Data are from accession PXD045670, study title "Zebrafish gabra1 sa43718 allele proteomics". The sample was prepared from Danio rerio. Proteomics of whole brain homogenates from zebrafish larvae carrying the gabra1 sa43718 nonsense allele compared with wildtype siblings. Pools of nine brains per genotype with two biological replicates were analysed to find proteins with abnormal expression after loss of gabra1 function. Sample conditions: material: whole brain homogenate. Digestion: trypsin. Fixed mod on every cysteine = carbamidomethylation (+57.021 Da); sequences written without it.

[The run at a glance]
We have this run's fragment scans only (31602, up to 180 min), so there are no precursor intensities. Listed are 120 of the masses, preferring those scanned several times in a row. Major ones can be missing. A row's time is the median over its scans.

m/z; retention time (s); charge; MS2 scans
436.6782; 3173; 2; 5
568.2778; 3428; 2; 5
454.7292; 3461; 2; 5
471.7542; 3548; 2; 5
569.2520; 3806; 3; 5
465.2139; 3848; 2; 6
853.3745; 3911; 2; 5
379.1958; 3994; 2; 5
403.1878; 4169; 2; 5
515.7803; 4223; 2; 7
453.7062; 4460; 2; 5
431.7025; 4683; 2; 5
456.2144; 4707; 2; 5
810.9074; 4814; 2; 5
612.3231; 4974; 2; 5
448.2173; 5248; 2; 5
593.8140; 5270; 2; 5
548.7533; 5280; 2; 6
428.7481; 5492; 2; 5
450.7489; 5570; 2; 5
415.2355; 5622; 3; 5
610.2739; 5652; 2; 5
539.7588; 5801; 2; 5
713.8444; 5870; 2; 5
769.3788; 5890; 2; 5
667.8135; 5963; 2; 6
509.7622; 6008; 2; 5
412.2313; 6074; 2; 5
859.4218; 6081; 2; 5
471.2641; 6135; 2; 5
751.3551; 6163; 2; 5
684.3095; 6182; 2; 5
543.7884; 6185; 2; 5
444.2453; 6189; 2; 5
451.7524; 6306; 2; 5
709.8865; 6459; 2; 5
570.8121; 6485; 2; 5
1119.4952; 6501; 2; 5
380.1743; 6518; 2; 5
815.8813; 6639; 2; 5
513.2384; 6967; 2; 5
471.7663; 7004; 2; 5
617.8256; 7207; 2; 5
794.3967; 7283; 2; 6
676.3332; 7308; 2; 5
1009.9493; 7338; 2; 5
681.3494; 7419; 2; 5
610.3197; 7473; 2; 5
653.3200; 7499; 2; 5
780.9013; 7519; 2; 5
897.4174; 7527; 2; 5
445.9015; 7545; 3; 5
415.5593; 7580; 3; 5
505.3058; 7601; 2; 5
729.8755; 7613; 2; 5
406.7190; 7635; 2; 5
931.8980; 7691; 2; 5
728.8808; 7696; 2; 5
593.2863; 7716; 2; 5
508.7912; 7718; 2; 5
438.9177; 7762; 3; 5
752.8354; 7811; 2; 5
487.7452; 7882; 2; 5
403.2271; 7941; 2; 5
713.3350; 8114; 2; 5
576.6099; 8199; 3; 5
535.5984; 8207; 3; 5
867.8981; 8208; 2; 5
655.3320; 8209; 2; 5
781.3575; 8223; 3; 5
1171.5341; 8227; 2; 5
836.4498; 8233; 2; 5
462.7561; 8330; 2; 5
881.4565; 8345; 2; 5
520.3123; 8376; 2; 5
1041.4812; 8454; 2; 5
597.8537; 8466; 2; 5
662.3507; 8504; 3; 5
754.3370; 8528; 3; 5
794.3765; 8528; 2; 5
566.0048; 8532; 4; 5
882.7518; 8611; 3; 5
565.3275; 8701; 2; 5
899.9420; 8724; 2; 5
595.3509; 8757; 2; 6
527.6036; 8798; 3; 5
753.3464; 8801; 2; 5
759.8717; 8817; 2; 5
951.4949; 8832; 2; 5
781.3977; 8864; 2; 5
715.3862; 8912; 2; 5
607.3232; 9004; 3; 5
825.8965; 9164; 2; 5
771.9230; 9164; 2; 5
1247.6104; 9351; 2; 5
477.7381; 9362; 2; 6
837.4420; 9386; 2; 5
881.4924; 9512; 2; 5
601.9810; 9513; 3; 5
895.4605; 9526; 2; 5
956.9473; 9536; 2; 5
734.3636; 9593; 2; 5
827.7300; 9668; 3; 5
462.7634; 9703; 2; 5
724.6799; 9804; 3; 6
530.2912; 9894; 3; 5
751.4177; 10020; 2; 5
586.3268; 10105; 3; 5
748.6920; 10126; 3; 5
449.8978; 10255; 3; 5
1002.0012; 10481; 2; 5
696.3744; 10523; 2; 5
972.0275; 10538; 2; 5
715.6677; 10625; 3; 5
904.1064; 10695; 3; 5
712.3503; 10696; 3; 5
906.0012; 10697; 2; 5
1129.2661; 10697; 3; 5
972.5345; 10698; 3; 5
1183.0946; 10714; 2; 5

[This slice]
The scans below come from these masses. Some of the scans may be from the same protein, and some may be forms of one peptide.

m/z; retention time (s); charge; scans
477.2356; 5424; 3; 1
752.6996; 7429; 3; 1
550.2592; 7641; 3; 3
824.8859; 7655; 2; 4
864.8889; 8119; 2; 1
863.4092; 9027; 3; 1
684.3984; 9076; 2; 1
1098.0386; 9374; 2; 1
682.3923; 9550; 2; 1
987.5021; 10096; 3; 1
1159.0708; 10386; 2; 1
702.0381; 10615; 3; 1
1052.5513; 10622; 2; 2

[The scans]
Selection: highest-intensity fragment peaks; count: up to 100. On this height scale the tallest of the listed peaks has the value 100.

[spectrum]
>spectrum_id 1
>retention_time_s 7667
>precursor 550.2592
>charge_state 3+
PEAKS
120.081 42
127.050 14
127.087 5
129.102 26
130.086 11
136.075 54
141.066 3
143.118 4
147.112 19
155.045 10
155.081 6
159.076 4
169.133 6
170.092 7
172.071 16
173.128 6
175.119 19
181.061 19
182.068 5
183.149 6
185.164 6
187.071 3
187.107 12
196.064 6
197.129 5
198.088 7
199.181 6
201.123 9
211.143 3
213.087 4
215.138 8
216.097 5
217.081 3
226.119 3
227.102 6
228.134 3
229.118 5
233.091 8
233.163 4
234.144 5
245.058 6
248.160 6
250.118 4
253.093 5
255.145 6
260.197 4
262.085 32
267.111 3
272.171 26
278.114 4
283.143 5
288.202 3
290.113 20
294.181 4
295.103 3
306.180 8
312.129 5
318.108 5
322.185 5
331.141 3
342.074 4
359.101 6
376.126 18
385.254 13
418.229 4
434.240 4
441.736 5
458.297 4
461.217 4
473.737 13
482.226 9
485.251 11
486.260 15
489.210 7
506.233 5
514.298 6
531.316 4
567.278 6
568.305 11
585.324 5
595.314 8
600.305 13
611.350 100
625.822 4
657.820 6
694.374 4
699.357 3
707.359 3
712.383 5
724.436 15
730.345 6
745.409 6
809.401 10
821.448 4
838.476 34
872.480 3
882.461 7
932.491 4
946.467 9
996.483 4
Fragment ions: 147.112 is y1, 248.160 is y2, 482.226 is y4, 595.314 is y5, 694.374 is y6, 809.401 is y7, 946.467 is y8, 473.737 is y8²⁺, 600.305 is y11²⁺, 657.820 is y12²⁺, 172.071 is b2, 129.102 is y1-H2O, 130.086 is y1-NH3, 418.229 is y4-CH4SO, 531.316 is y5-CH4SO, 745.409 is y7-CH4SO, 882.461 is y8-CH4SO, 441.736 is y8-CH4SO²⁺, 568.305 is y11-CH4SO²⁺, 625.822 is y12-CH4SO²⁺, 730.345 is y13-H2O²⁺, 155.045 is b2-NH3, 318.108 is b3-NH3, 136.075 is imm(Y)
Possible sequences: {"GNYDGPVHDVISM(ox)TK": "99%"}
Protein: Dihydropyrimidinase-related protein 4 isoform X1 (dpysl4, A0A8M9Q8F2)
Looks chimeric with: NM(ox)NLPEIPR, charge 2, m/z 550.28; its peaks: 175.119 is y1, 262.085 is b2, 272.171 is y2, 376.126 is b3, 385.254 is y3, 489.210 is b4, 514.298 is y4, 611.350 is y5, 724.436 is y6, 838.476 is y7

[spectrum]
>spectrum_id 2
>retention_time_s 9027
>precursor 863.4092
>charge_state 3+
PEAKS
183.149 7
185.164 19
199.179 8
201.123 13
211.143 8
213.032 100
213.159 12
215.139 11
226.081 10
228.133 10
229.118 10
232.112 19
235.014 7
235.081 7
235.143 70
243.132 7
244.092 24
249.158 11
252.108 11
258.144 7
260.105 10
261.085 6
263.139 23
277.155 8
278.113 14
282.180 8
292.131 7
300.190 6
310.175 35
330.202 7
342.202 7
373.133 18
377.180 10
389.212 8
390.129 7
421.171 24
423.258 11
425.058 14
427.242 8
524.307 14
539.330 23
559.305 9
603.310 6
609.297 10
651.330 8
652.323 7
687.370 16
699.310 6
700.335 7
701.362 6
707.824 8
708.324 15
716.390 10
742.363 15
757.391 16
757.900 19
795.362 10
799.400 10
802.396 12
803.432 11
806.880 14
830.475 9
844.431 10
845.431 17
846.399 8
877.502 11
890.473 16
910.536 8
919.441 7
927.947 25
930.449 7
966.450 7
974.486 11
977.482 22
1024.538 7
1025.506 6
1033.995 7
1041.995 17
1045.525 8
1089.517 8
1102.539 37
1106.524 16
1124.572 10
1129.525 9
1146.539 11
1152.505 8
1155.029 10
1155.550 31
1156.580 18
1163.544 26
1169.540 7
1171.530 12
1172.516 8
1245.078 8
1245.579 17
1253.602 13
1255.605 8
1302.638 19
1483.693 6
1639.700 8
Fragment ions: 310.175 is y2, 423.258 is y3, 524.307 is y4, 687.370 is y5, 802.396 is y6, 930.449 is y7, 1155.550 is y9, 1483.693 is y12, 742.363 is y12²⁺, 806.880 is y13²⁺, 927.947 is y15²⁺, 977.482 is y16²⁺, 1041.995 is y17²⁺, 1106.524 is y18²⁺, 1163.544 is y19²⁺, 1245.078 is y20²⁺, 263.139 is b2, 377.180 is b3, 919.441 is y15-NH3²⁺, 1155.029 is y19-NH3²⁺, 708.324 is b12-H2O²⁺, 235.143 is a2, 342.202 is internal VEL, 373.133 is internal NEE, 1245.579 is y20²⁺+i
Possible sequences: {"VYNEEVELEGRDPQQDYTLYK": "99%"}
Protein: THO complex subunit 5 homolog (thoc5, Q6NY52)

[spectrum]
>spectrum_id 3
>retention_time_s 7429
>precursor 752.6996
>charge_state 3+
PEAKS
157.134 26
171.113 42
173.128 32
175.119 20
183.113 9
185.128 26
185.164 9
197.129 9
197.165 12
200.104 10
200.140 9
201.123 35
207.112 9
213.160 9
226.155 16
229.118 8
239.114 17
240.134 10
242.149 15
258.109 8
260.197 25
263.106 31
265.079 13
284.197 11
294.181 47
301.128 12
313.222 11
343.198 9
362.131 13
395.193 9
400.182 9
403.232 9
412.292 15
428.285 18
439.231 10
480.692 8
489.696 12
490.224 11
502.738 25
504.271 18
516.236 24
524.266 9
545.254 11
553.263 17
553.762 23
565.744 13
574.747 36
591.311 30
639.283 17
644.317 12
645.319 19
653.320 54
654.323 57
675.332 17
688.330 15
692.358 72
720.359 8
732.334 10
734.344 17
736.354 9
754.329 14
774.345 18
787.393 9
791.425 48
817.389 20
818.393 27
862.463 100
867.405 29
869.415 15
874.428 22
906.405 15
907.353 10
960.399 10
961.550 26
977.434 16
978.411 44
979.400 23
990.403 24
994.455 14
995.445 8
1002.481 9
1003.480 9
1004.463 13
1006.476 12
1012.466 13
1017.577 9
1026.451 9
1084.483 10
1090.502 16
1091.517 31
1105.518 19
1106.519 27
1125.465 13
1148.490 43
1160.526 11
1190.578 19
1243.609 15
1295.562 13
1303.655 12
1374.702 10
Fragment ions: 403.232 is y4, 591.311 is y6, 692.358 is y7, 791.425 is y8, 862.463 is y9, 171.113 is b2, 242.149 is b3, 343.198 is b4, 1148.490 is b11, 574.747 is b11²⁺, 1295.562 is b12, 200.140 is y2-H2O, 201.123 is y2-NH3, 675.332 is y7-NH3, 565.744 is b11-H2O²⁺, 639.283 is b12-H2O²⁺
Possible sequences: {"AVATGKM(ox)DENDFVAVTSTNAAK": "99%"}
Protein: Dihydropyrimidinase-related protein 4 isoform X1 (dpysl4, A0A8M9Q8F2)

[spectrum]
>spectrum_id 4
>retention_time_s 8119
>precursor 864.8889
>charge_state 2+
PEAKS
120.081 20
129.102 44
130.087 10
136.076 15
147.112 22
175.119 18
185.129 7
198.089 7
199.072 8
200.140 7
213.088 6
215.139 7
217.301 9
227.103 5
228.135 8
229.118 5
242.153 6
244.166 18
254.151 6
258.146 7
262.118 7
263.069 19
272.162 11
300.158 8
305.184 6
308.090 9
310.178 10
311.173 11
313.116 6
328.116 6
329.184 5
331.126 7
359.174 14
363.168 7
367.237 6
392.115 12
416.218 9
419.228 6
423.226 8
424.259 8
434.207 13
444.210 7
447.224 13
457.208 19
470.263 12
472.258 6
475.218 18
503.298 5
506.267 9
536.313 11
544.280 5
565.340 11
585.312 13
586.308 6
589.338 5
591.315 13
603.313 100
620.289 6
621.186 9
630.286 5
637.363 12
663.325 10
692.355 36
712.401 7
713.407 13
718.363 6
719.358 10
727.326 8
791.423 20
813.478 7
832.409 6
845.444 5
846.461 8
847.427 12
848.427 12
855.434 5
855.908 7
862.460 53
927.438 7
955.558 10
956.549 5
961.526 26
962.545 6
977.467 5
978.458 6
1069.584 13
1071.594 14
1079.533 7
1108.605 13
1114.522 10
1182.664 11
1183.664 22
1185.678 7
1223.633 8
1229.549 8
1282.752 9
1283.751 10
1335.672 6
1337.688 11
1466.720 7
Against scan 3, this peptide measures about 527.31 Da lighter. The peaks in common include that scan's y6, y7, y8 and y9. Moved by the same mass: that scan's b11 to 621.186 (b5 here).
Fragment ions: 147.112 is y1, 591.315 is y6, 692.355 is y7, 791.423 is y8, 862.460 is y9, 961.526 is y10, 1108.605 is y11, 1223.633 is y12, 1337.688 is y13, 1466.720 is y14, 263.069 is b2, 392.115 is b3, 621.186 is b5, 129.102 is y1-H2O, 130.087 is y1-NH3, 200.140 is y2-H2O, 272.162 is y3-NH3, 845.444 is y9-NH3, 423.226 is y9-NH3²⁺, 472.258 is y10-H2O²⁺, 603.313 is y12-H2O²⁺, 199.072 is b2-CH4SO, 328.116 is b3-CH4SO, 120.081 is imm(F)
Possible sequences: {"M(ox)DENDFVAVTSTNAAK": "99%"}
Protein: Dihydropyrimidinase-related protein 4 isoform X1 (dpysl4, A0A8M9Q8F2)

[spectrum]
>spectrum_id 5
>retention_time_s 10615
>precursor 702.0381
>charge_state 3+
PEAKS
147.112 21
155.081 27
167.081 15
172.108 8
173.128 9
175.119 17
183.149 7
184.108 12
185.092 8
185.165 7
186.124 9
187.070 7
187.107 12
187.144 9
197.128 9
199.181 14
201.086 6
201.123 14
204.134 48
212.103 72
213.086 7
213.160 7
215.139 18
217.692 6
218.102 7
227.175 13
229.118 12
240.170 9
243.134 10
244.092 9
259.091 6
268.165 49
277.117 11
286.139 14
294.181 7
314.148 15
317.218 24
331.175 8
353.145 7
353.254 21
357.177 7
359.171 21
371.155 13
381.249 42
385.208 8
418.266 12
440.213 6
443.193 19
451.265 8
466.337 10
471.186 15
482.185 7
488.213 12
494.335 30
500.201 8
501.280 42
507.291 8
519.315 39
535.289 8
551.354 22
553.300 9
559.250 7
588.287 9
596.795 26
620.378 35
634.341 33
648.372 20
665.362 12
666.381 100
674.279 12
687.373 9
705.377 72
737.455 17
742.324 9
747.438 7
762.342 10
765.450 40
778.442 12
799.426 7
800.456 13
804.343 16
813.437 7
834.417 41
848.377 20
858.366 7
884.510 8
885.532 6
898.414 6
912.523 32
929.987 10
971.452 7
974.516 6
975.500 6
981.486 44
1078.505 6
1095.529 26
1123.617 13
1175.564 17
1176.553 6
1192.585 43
Fragment ions: 147.112 is y1, 204.134 is y2, 317.218 is y3, 418.266 is y4, 519.315 is y5, 634.341 is y6, 705.377 is y7, 834.417 is y8, 981.486 is y9, 1095.529 is y10, 1192.585 is y11, 596.795 is y11²⁺, 155.081 is b2, 268.165 is b3, 381.249 is b4, 494.335 is b5, 551.354 is b6, 666.381 is b7, 765.450 is b8, 912.523 is b9, 1123.617 is b11, 186.124 is y2-H2O, 187.107 is y2-NH3, 201.123 is y4-NH3²⁺, 687.373 is y7-H2O, 1078.505 is y10-NH3, 1175.564 is y11-NH3, 588.287 is y11-NH3²⁺, 648.372 is b7-H2O, 747.438 is b8-H2O, 240.170 is a3, 353.254 is a4, 466.337 is a5, 737.455 is a8, 184.108 is internal PN-CO, 187.070 is internal AD, 187.144 is internal TI-CO, 197.128 is internal TI-H2O, 199.181 is internal IL-CO, 201.086 is internal EA, 212.103 is internal PN, 215.139 is internal TI, 227.175 is internal IL, 277.117 is internal FE, 286.139 is internal LGD, 359.171 is internal FPN, 385.208 is internal LGDV, 488.213 is internal PNFE, 559.250 is internal PNFEA, 674.279 is internal PNFEAD
Possible sequences: {"PGILLGDVFPNFEADTTIGK": "99%"}
Protein: Peroxiredoxin-6 (prdx6, Q6PBK9)

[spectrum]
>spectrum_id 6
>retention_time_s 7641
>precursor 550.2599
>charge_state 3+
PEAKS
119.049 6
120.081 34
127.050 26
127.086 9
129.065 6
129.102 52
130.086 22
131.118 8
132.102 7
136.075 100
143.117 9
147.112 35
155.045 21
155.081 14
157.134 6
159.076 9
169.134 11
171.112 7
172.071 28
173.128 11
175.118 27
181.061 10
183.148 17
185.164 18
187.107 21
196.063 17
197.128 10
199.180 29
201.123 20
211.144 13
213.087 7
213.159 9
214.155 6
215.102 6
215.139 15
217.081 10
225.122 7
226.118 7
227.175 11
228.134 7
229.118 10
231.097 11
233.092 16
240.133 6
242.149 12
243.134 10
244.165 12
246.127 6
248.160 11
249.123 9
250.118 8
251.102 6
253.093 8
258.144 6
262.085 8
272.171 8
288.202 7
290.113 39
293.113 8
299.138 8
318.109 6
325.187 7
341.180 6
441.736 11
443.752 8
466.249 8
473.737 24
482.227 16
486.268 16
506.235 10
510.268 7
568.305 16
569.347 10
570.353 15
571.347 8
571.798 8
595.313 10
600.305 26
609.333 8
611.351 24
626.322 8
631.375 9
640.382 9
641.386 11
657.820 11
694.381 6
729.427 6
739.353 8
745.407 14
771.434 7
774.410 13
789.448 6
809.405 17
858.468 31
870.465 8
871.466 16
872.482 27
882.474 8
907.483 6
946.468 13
Same precursor as scan 1 and at about the same time. Recurring here: scan 1's y4, y5, y6, y7, y8, y8²⁺, y11²⁺ and y12²⁺.
Fragment ions: 147.112 is y1, 248.160 is y2, 482.227 is y4, 595.313 is y5, 694.381 is y6, 809.405 is y7, 946.468 is y8, 473.737 is y8²⁺, 571.798 is y10²⁺, 600.305 is y11²⁺, 657.820 is y12²⁺, 739.353 is y13²⁺, 172.071 is b2, 129.102 is y1-H2O, 130.086 is y1-NH3, 745.407 is y7-CH4SO, 441.736 is y8-CH4SO²⁺, 568.305 is y11-CH4SO²⁺, 155.045 is b2-NH3, 318.109 is b3-NH3, 136.075 is imm(Y)
Possible sequences: {"GNYDGPVHDVISM(ox)TK": "99%"}
Protein: Dihydropyrimidinase-related protein 4 isoform X1 (dpysl4, A0A8M9Q8F2)

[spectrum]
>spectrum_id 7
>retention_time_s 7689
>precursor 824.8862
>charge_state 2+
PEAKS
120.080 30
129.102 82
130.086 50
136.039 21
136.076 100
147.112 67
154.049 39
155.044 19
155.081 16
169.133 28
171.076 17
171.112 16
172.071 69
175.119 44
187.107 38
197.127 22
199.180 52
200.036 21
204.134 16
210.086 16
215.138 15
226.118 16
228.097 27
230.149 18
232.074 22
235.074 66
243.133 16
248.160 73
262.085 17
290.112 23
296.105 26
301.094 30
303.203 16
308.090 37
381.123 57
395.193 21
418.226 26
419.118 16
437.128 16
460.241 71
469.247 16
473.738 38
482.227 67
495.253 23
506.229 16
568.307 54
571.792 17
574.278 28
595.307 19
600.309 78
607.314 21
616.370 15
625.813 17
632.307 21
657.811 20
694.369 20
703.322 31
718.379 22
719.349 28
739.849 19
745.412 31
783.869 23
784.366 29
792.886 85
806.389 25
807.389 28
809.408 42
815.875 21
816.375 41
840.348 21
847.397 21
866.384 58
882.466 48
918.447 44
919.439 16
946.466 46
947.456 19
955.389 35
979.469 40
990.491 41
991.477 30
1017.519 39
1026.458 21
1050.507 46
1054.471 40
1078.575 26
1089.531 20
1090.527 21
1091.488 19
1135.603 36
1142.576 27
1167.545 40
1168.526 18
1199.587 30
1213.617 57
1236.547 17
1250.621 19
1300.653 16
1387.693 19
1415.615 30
Same neutral mass as scan 6, at another charge. Shared peaks include scan 6's y5, y6, y7, y8, y8²⁺, y10²⁺, y11²⁺ and y12²⁺.
Fragment ions: 147.112 is y1, 248.160 is y2, 395.193 is y3, 482.227 is y4, 595.307 is y5, 694.369 is y6, 809.408 is y7, 946.466 is y8, 473.738 is y8²⁺, 1142.576 is y10, 571.792 is y10²⁺, 1199.587 is y11, 600.309 is y11²⁺, 657.811 is y12²⁺, 172.071 is b2, 840.348 is b8, 955.389 is b9, 1054.471 is b10, 1167.545 is b11, 129.102 is y1-H2O, 130.086 is y1-NH3, 230.149 is y2-H2O, 418.226 is y4-CH4SO, 745.412 is y7-CH4SO, 882.466 is y8-CH4SO, 1135.603 is y11-CH4SO, 568.307 is y11-CH4SO²⁺, 155.044 is b2-NH3, 1236.547 is b12-H2O, 1026.458 is a10, 792.886 is precursor-CH4SO²⁺, 815.875 is precursor-H2O²⁺, 816.375 is precursor-NH3²⁺, 136.076 is imm(Y)
Possible sequences: {"GNYDGPVHDVISM(ox)TK": "99%"}
Protein: Dihydropyrimidinase-related protein 4 isoform X1 (dpysl4, A0A8M9Q8F2)

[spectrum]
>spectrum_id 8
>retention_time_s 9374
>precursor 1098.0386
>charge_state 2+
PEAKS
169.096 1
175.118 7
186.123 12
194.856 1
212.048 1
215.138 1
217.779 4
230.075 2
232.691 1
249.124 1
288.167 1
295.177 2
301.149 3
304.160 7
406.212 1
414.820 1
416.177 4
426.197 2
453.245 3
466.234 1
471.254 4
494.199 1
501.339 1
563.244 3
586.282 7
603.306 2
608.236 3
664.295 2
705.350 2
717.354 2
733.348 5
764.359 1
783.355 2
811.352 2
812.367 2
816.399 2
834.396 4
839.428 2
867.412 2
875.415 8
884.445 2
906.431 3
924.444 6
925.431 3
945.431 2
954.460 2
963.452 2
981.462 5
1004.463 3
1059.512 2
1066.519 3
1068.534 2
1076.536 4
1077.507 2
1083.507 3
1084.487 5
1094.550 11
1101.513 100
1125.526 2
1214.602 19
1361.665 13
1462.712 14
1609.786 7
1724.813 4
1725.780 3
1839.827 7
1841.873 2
Fragment ions: 175.118 is y1, 304.160 is y2, 603.306 is y5, 717.354 is y6, 875.415 is y8, 1004.463 is y9, 1101.513 is y10, 1214.602 is y11, 1361.665 is y12, 1462.712 is y13, 1609.786 is y14, 1724.813 is y15, 1839.827 is y16, 471.254 is b5, 586.282 is b6, 733.348 is b7, 834.396 is b8, 981.462 is b9, 1094.550 is b10, 416.177 is y3-NH3, 1083.507 is y10-H2O, 1084.487 is y10-NH3, 453.245 is b5-H2O, 963.452 is b9-H2O, 1076.536 is b10-H2O, 1077.507 is b10-NH3, 705.350 is a7, 186.123 is internal GK, 249.124 is internal FT, 301.149 is internal GKD
Possible sequences: {"AVGKDDFTFIPEGTNGIEER": "99%"}
Protein: Dihydropyrimidinase-related protein 4 isoform X1 (dpysl4, A0A8M9Q8F2)

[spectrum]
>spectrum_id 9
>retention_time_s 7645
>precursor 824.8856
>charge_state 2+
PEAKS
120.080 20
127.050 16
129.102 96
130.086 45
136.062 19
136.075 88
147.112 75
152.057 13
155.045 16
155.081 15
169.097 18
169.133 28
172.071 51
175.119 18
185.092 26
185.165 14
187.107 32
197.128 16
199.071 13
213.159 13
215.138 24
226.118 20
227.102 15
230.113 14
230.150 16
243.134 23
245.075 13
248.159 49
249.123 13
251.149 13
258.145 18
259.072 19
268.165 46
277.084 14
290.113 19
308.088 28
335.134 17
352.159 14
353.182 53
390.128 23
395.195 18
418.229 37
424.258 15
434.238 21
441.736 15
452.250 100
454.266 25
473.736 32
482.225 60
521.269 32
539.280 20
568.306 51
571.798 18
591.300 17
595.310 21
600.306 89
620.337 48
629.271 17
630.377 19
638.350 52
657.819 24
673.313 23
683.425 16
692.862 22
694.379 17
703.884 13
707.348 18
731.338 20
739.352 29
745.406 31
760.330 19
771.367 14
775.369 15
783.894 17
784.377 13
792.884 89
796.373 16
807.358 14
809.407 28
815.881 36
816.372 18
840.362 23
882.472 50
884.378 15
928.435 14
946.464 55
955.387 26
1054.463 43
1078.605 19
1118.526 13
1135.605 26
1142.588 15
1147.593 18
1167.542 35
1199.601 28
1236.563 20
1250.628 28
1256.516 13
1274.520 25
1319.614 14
The same neutral mass as scan 1, at another charge and at about the same time. The peaks in common include scan 1's y4, y5, y6, y7, y8, y8²⁺, y11²⁺ and y12²⁺.
Fragment ions: 147.112 is y1, 248.159 is y2, 395.195 is y3, 482.225 is y4, 595.310 is y5, 694.379 is y6, 809.407 is y7, 946.464 is y8, 473.736 is y8²⁺, 1142.588 is y10, 571.798 is y10²⁺, 1199.601 is y11, 600.306 is y11²⁺, 657.819 is y12²⁺, 739.352 is y13²⁺, 796.373 is y14²⁺, 172.071 is b2, 335.134 is b3, 840.362 is b8, 955.387 is b9, 1054.463 is b10, 1167.542 is b11, 129.102 is y1-H2O, 130.086 is y1-NH3, 230.150 is y2-H2O, 418.229 is y4-CH4SO, 630.377 is y6-CH4SO, 745.406 is y7-CH4SO, 882.472 is y8-CH4SO, 441.736 is y8-CH4SO²⁺, 1135.605 is y11-CH4SO, 568.306 is y11-CH4SO²⁺, 591.300 is y11-H2O²⁺, 1250.628 is y12-CH4SO, 707.348 is y13-CH4SO²⁺, 155.045 is b2-NH3, 1236.563 is b12-H2O, 792.884 is precursor-CH4SO²⁺, 815.881 is precursor-H2O²⁺, 816.372 is precursor-NH3²⁺, 352.159 is internal VHD, 136.075 is imm(Y)
Possible sequences: {"GNYDGPVHDVISM(ox)TK": "99%"}
Protein: Dihydropyrimidinase-related protein 4 isoform X1 (dpysl4, A0A8M9Q8F2)

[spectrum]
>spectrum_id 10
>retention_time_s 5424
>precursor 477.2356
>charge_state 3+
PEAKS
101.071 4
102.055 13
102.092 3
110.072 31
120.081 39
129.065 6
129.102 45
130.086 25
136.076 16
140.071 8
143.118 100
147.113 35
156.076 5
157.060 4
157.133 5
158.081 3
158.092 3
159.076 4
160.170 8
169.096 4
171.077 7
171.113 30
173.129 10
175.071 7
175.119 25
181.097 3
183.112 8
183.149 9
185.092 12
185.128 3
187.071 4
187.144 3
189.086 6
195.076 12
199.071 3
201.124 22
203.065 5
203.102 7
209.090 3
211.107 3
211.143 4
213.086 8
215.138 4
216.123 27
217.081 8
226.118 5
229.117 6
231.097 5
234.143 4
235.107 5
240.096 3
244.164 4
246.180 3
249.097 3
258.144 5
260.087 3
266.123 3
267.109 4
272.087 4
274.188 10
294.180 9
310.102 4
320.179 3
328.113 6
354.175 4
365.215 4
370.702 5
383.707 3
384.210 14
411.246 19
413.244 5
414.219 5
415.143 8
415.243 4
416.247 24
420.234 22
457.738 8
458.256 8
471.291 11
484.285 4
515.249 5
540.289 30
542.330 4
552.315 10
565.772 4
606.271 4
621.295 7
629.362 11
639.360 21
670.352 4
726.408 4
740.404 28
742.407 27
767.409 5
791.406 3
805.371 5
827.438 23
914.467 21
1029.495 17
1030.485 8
Fragment ions: 175.119 is y1, 274.188 is y2, 411.246 is y3, 540.289 is y4, 639.360 is y5, 320.179 is y5²⁺, 740.404 is y6, 370.702 is y6²⁺, 827.438 is y7, 414.219 is y7²⁺, 914.467 is y8, 457.738 is y8²⁺, 1029.495 is y9, 515.249 is y9²⁺, 565.772 is y10²⁺, 171.113 is b2, 158.092 is y1-NH3, 621.295 is y11-H2O²⁺, 143.118 is a2, 102.055 is imm(E), 110.072 is imm(H)
Possible sequences: {"AVETDSSTVEHVR": "99%"}
Protein: Cytoplasmic FMR1-interacting protein 2 isoform X1 (cyfip2, A0AC58H592)

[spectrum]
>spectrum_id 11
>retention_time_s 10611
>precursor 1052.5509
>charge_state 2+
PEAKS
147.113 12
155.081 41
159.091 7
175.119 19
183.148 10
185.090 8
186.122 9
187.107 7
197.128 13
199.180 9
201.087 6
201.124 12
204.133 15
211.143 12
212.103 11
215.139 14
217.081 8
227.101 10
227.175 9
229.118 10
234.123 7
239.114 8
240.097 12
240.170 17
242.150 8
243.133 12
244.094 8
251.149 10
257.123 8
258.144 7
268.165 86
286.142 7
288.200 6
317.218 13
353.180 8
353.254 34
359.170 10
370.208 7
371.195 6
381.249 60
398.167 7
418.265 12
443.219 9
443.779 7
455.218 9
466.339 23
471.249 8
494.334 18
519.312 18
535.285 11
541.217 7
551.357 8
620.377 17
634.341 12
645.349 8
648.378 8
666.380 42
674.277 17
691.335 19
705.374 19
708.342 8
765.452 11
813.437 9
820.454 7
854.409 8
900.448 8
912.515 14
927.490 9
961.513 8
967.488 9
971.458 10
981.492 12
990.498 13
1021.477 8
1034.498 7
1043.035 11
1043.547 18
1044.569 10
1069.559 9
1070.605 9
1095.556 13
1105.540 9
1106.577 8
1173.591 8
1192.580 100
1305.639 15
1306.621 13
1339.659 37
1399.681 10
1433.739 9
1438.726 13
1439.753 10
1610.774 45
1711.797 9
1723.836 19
The same neutral mass as scan 5, at another charge and at about the same time. Shared peaks include scan 5's y2, y3, y4, y5, y6, y7, y9 and y11.
Fragment ions: 147.113 is y1, 204.133 is y2, 317.218 is y3, 418.265 is y4, 519.312 is y5, 634.341 is y6, 705.374 is y7, 981.492 is y9, 1192.580 is y11, 1339.659 is y12, 1438.726 is y13, 1610.774 is y15, 1723.836 is y16, 155.081 is b2, 268.165 is b3, 381.249 is b4, 494.334 is b5, 551.357 is b6, 666.380 is b7, 765.452 is b8, 912.515 is b9, 186.122 is y2-H2O, 187.107 is y2-NH3, 648.378 is b7-H2O, 1106.577 is b11-NH3, 240.170 is a3, 353.254 is a4, 466.339 is a5, 1043.547 is precursor-H2O²⁺, 197.128 is internal TI-H2O, 199.180 is internal IL-CO, 201.087 is internal EA, 212.103 is internal PN, 215.139 is internal TI, 217.081 is internal DT, 227.175 is internal IL, 359.170 is internal FPN, 674.277 is internal PNFEAD
Possible sequences: {"PGILLGDVFPNFEADTTIGK": "99%"}
Protein: Peroxiredoxin-6 (prdx6, Q6PBK9)

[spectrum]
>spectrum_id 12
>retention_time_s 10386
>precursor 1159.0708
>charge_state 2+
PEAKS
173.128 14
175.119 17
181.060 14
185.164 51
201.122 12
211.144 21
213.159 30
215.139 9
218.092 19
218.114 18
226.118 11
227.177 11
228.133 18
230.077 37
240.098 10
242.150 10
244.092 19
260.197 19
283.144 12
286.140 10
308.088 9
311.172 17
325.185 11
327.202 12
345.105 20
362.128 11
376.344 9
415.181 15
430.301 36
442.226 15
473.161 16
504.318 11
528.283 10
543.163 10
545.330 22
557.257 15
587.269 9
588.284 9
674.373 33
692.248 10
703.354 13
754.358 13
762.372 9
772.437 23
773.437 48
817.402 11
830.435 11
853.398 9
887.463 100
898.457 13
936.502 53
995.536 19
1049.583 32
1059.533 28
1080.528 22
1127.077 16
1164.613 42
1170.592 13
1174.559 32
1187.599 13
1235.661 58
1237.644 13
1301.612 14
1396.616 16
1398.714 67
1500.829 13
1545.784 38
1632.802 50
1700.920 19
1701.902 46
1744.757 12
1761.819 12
Fragment ions: 260.197 is y2, 430.301 is y4, 545.330 is y5, 674.373 is y6, 773.437 is y7, 936.502 is y8, 1049.583 is y9, 1164.613 is y10, 1235.661 is y11, 1398.714 is y12, 1545.784 is y13, 1632.802 is y14, 213.159 is b2, 327.202 is b3, 442.226 is b4, 557.257 is b5, 185.164 is a2, 227.177 is internal II, 230.077 is internal ND, 244.092 is internal DQ, 286.140 is internal DGI, 345.105 is internal NDD, 415.181 is internal EDGI, 473.161 is internal NDDQ
Possible sequences: {"IVNDDQSFYADIYVEDGIIK": "99%"}
Protein: Dihydropyrimidinase-related protein 4 isoform X1 (dpysl4, A0A8M9Q8F2)

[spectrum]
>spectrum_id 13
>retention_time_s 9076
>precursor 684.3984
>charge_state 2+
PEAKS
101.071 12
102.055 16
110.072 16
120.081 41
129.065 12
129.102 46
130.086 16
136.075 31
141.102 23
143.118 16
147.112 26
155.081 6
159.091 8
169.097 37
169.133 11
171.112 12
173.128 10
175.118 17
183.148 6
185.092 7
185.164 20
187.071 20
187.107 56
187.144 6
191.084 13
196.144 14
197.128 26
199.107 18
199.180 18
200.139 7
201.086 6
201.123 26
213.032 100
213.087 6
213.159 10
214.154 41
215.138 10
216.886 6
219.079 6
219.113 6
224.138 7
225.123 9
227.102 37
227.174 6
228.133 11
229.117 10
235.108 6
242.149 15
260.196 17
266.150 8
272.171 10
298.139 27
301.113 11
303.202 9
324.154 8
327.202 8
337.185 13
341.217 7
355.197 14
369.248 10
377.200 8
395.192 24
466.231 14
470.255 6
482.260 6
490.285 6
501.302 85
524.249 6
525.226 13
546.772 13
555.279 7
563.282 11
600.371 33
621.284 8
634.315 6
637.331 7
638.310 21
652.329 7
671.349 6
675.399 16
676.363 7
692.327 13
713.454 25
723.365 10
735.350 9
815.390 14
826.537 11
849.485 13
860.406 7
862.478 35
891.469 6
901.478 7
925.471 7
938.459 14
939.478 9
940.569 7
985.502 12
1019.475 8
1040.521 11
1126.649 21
Fragment ions: 147.112 is y1, 303.202 is y3, 501.302 is y5, 600.371 is y6, 713.454 is y7, 826.537 is y8, 1126.649 is y11, 242.149 is b2, 129.102 is y1-H2O, 130.086 is y1-NH3, 224.138 is b2-H2O, 225.123 is b2-NH3, 524.249 is b5-H2O, 525.226 is b5-NH3, 637.331 is b6-H2O, 638.310 is b6-NH3, 849.485 is b8-H2O, 101.071 is a1, 214.154 is a2, 301.113 is internal GEN, 341.217 is internal NLI, 355.197 is internal VPTG, 102.055 is imm(E)
Possible sequences: {"QIGENLIVPTGVK": "99%"}
Protein: Dihydropyrimidinase-related protein 4 isoform X1 (dpysl4, A0A8M9Q8F2)

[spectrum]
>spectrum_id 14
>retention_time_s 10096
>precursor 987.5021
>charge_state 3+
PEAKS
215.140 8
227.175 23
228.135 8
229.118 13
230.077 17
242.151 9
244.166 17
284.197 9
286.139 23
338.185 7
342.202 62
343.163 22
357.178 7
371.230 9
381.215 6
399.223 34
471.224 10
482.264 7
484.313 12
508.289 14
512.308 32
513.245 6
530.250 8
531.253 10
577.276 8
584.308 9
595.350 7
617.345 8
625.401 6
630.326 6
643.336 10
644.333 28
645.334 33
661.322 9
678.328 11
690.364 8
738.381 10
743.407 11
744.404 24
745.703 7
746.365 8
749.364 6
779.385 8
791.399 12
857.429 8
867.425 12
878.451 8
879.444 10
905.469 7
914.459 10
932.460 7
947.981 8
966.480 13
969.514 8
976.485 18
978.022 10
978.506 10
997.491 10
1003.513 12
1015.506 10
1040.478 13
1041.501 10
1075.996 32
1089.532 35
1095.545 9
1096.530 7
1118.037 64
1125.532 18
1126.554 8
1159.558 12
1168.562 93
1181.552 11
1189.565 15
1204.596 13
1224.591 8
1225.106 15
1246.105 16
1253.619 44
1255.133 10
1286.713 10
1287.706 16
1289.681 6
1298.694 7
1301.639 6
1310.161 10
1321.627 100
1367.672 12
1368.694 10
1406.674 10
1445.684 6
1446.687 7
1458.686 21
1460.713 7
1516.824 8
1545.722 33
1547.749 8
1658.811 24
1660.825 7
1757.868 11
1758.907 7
Fragment ions: 338.185 is y2, 508.289 is y4, 738.381 is y6, 867.425 is y7, 966.480 is y8, 1095.545 is y9, 1224.591 is y10, 1321.627 is y11, 661.322 is y11²⁺, 1458.686 is y12, 1545.722 is y13, 1658.811 is y14, 1757.868 is y15, 879.444 is y15²⁺, 947.981 is y16²⁺, 976.485 is y17²⁺, 1089.532 is y19²⁺, 1118.037 is y20²⁺, 1168.562 is y21²⁺, 1225.106 is y22²⁺, 1253.619 is y23²⁺, 1310.161 is y24²⁺, 1367.672 is y25²⁺, 227.175 is b2, 342.202 is b3, 512.308 is b5, 625.401 is b6, 1159.558 is y21-H2O²⁺, 1301.639 is y24-NH3²⁺, 484.313 is a5, 215.140 is internal IT, 229.118 is internal LD, 284.197 is internal LGI, 286.139 is internal DLG, 399.223 is internal LDLG
Possible sequences: {"LLDLGITGPEGHVLSHPEEVETEAVYR": "99%"}
Protein: Dihydropyrimidinase-related protein 4 isoform X1 (dpysl4, A0A8M9Q8F2)

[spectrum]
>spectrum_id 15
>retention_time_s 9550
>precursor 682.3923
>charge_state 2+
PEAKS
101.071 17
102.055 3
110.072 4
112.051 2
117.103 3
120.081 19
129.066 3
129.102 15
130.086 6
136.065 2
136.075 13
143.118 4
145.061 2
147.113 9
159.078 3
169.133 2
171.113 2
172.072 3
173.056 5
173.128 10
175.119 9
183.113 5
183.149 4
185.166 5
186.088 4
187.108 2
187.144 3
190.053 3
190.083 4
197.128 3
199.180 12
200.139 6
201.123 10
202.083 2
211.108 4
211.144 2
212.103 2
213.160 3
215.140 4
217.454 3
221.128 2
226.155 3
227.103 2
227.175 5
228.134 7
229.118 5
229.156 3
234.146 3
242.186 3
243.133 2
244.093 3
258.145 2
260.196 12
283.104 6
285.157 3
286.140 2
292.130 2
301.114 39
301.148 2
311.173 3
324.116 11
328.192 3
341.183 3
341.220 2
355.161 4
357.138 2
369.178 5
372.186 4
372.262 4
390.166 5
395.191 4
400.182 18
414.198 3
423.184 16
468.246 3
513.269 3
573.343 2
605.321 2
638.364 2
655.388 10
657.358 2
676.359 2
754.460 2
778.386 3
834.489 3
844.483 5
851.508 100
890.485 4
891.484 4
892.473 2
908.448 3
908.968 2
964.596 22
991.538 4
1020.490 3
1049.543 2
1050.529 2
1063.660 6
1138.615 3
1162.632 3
Fragment ions: 175.119 is y1, 655.388 is y6, 754.460 is y7, 851.508 is y8, 964.596 is y9, 1063.660 is y10, 173.056 is b2, 301.114 is b3, 400.182 is b4, 513.269 is b5, 638.364 is y6-NH3, 834.489 is y8-NH3, 283.104 is b3-H2O, 145.061 is a2, 372.186 is a4, 285.157 is internal GQV, 311.173 is internal VPN, 341.220 is internal QVL, 101.071 is imm(Q)
Possible sequences: {"DGQVLPVPNVVAR": "90%"}
Protein: Protein RCC2 homolog (rcc2, Q6NYE2)

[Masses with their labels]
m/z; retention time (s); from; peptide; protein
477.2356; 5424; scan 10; AVETDSSTVEHVR; cyfip2
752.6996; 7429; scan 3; AVATGKM(ox)DENDFVAVTSTNAAK; dpysl4
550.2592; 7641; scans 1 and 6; GNYDGPVHDVISM(ox)TK; dpysl4
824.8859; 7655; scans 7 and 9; GNYDGPVHDVISM(ox)TK; dpysl4
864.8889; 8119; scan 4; M(ox)DENDFVAVTSTNAAK; dpysl4
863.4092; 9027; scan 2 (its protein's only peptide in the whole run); VYNEEVELEGRDPQQDYTLYK; thoc5 (rests on one peptide)
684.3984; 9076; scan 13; QIGENLIVPTGVK; dpysl4
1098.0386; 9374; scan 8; AVGKDDFTFIPEGTNGIEER; dpysl4
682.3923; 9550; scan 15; DGQVLPVPNVVAR; rcc2
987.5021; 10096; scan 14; LLDLGITGPEGHVLSHPEEVETEAVYR; dpysl4
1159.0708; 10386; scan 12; IVNDDQSFYADIYVEDGIIK; dpysl4
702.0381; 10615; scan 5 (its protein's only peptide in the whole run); PGILLGDVFPNFEADTTIGK; prdx6 (rests on one peptide)
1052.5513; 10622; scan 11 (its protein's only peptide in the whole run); PGILLGDVFPNFEADTTIGK; prdx6 (rests on one peptide)

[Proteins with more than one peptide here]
- Scans 1, 3, 4, 6, 7, 8, 9, 12, 13 and 14: 7 peptides of Dihydropyrimidinase-related protein 4 isoform X1 (dpysl4, A0A8M9Q8F2). These scans cover residues 125-157, 313-339, 443-462, 470-491 and 598-612 of its 675 residues.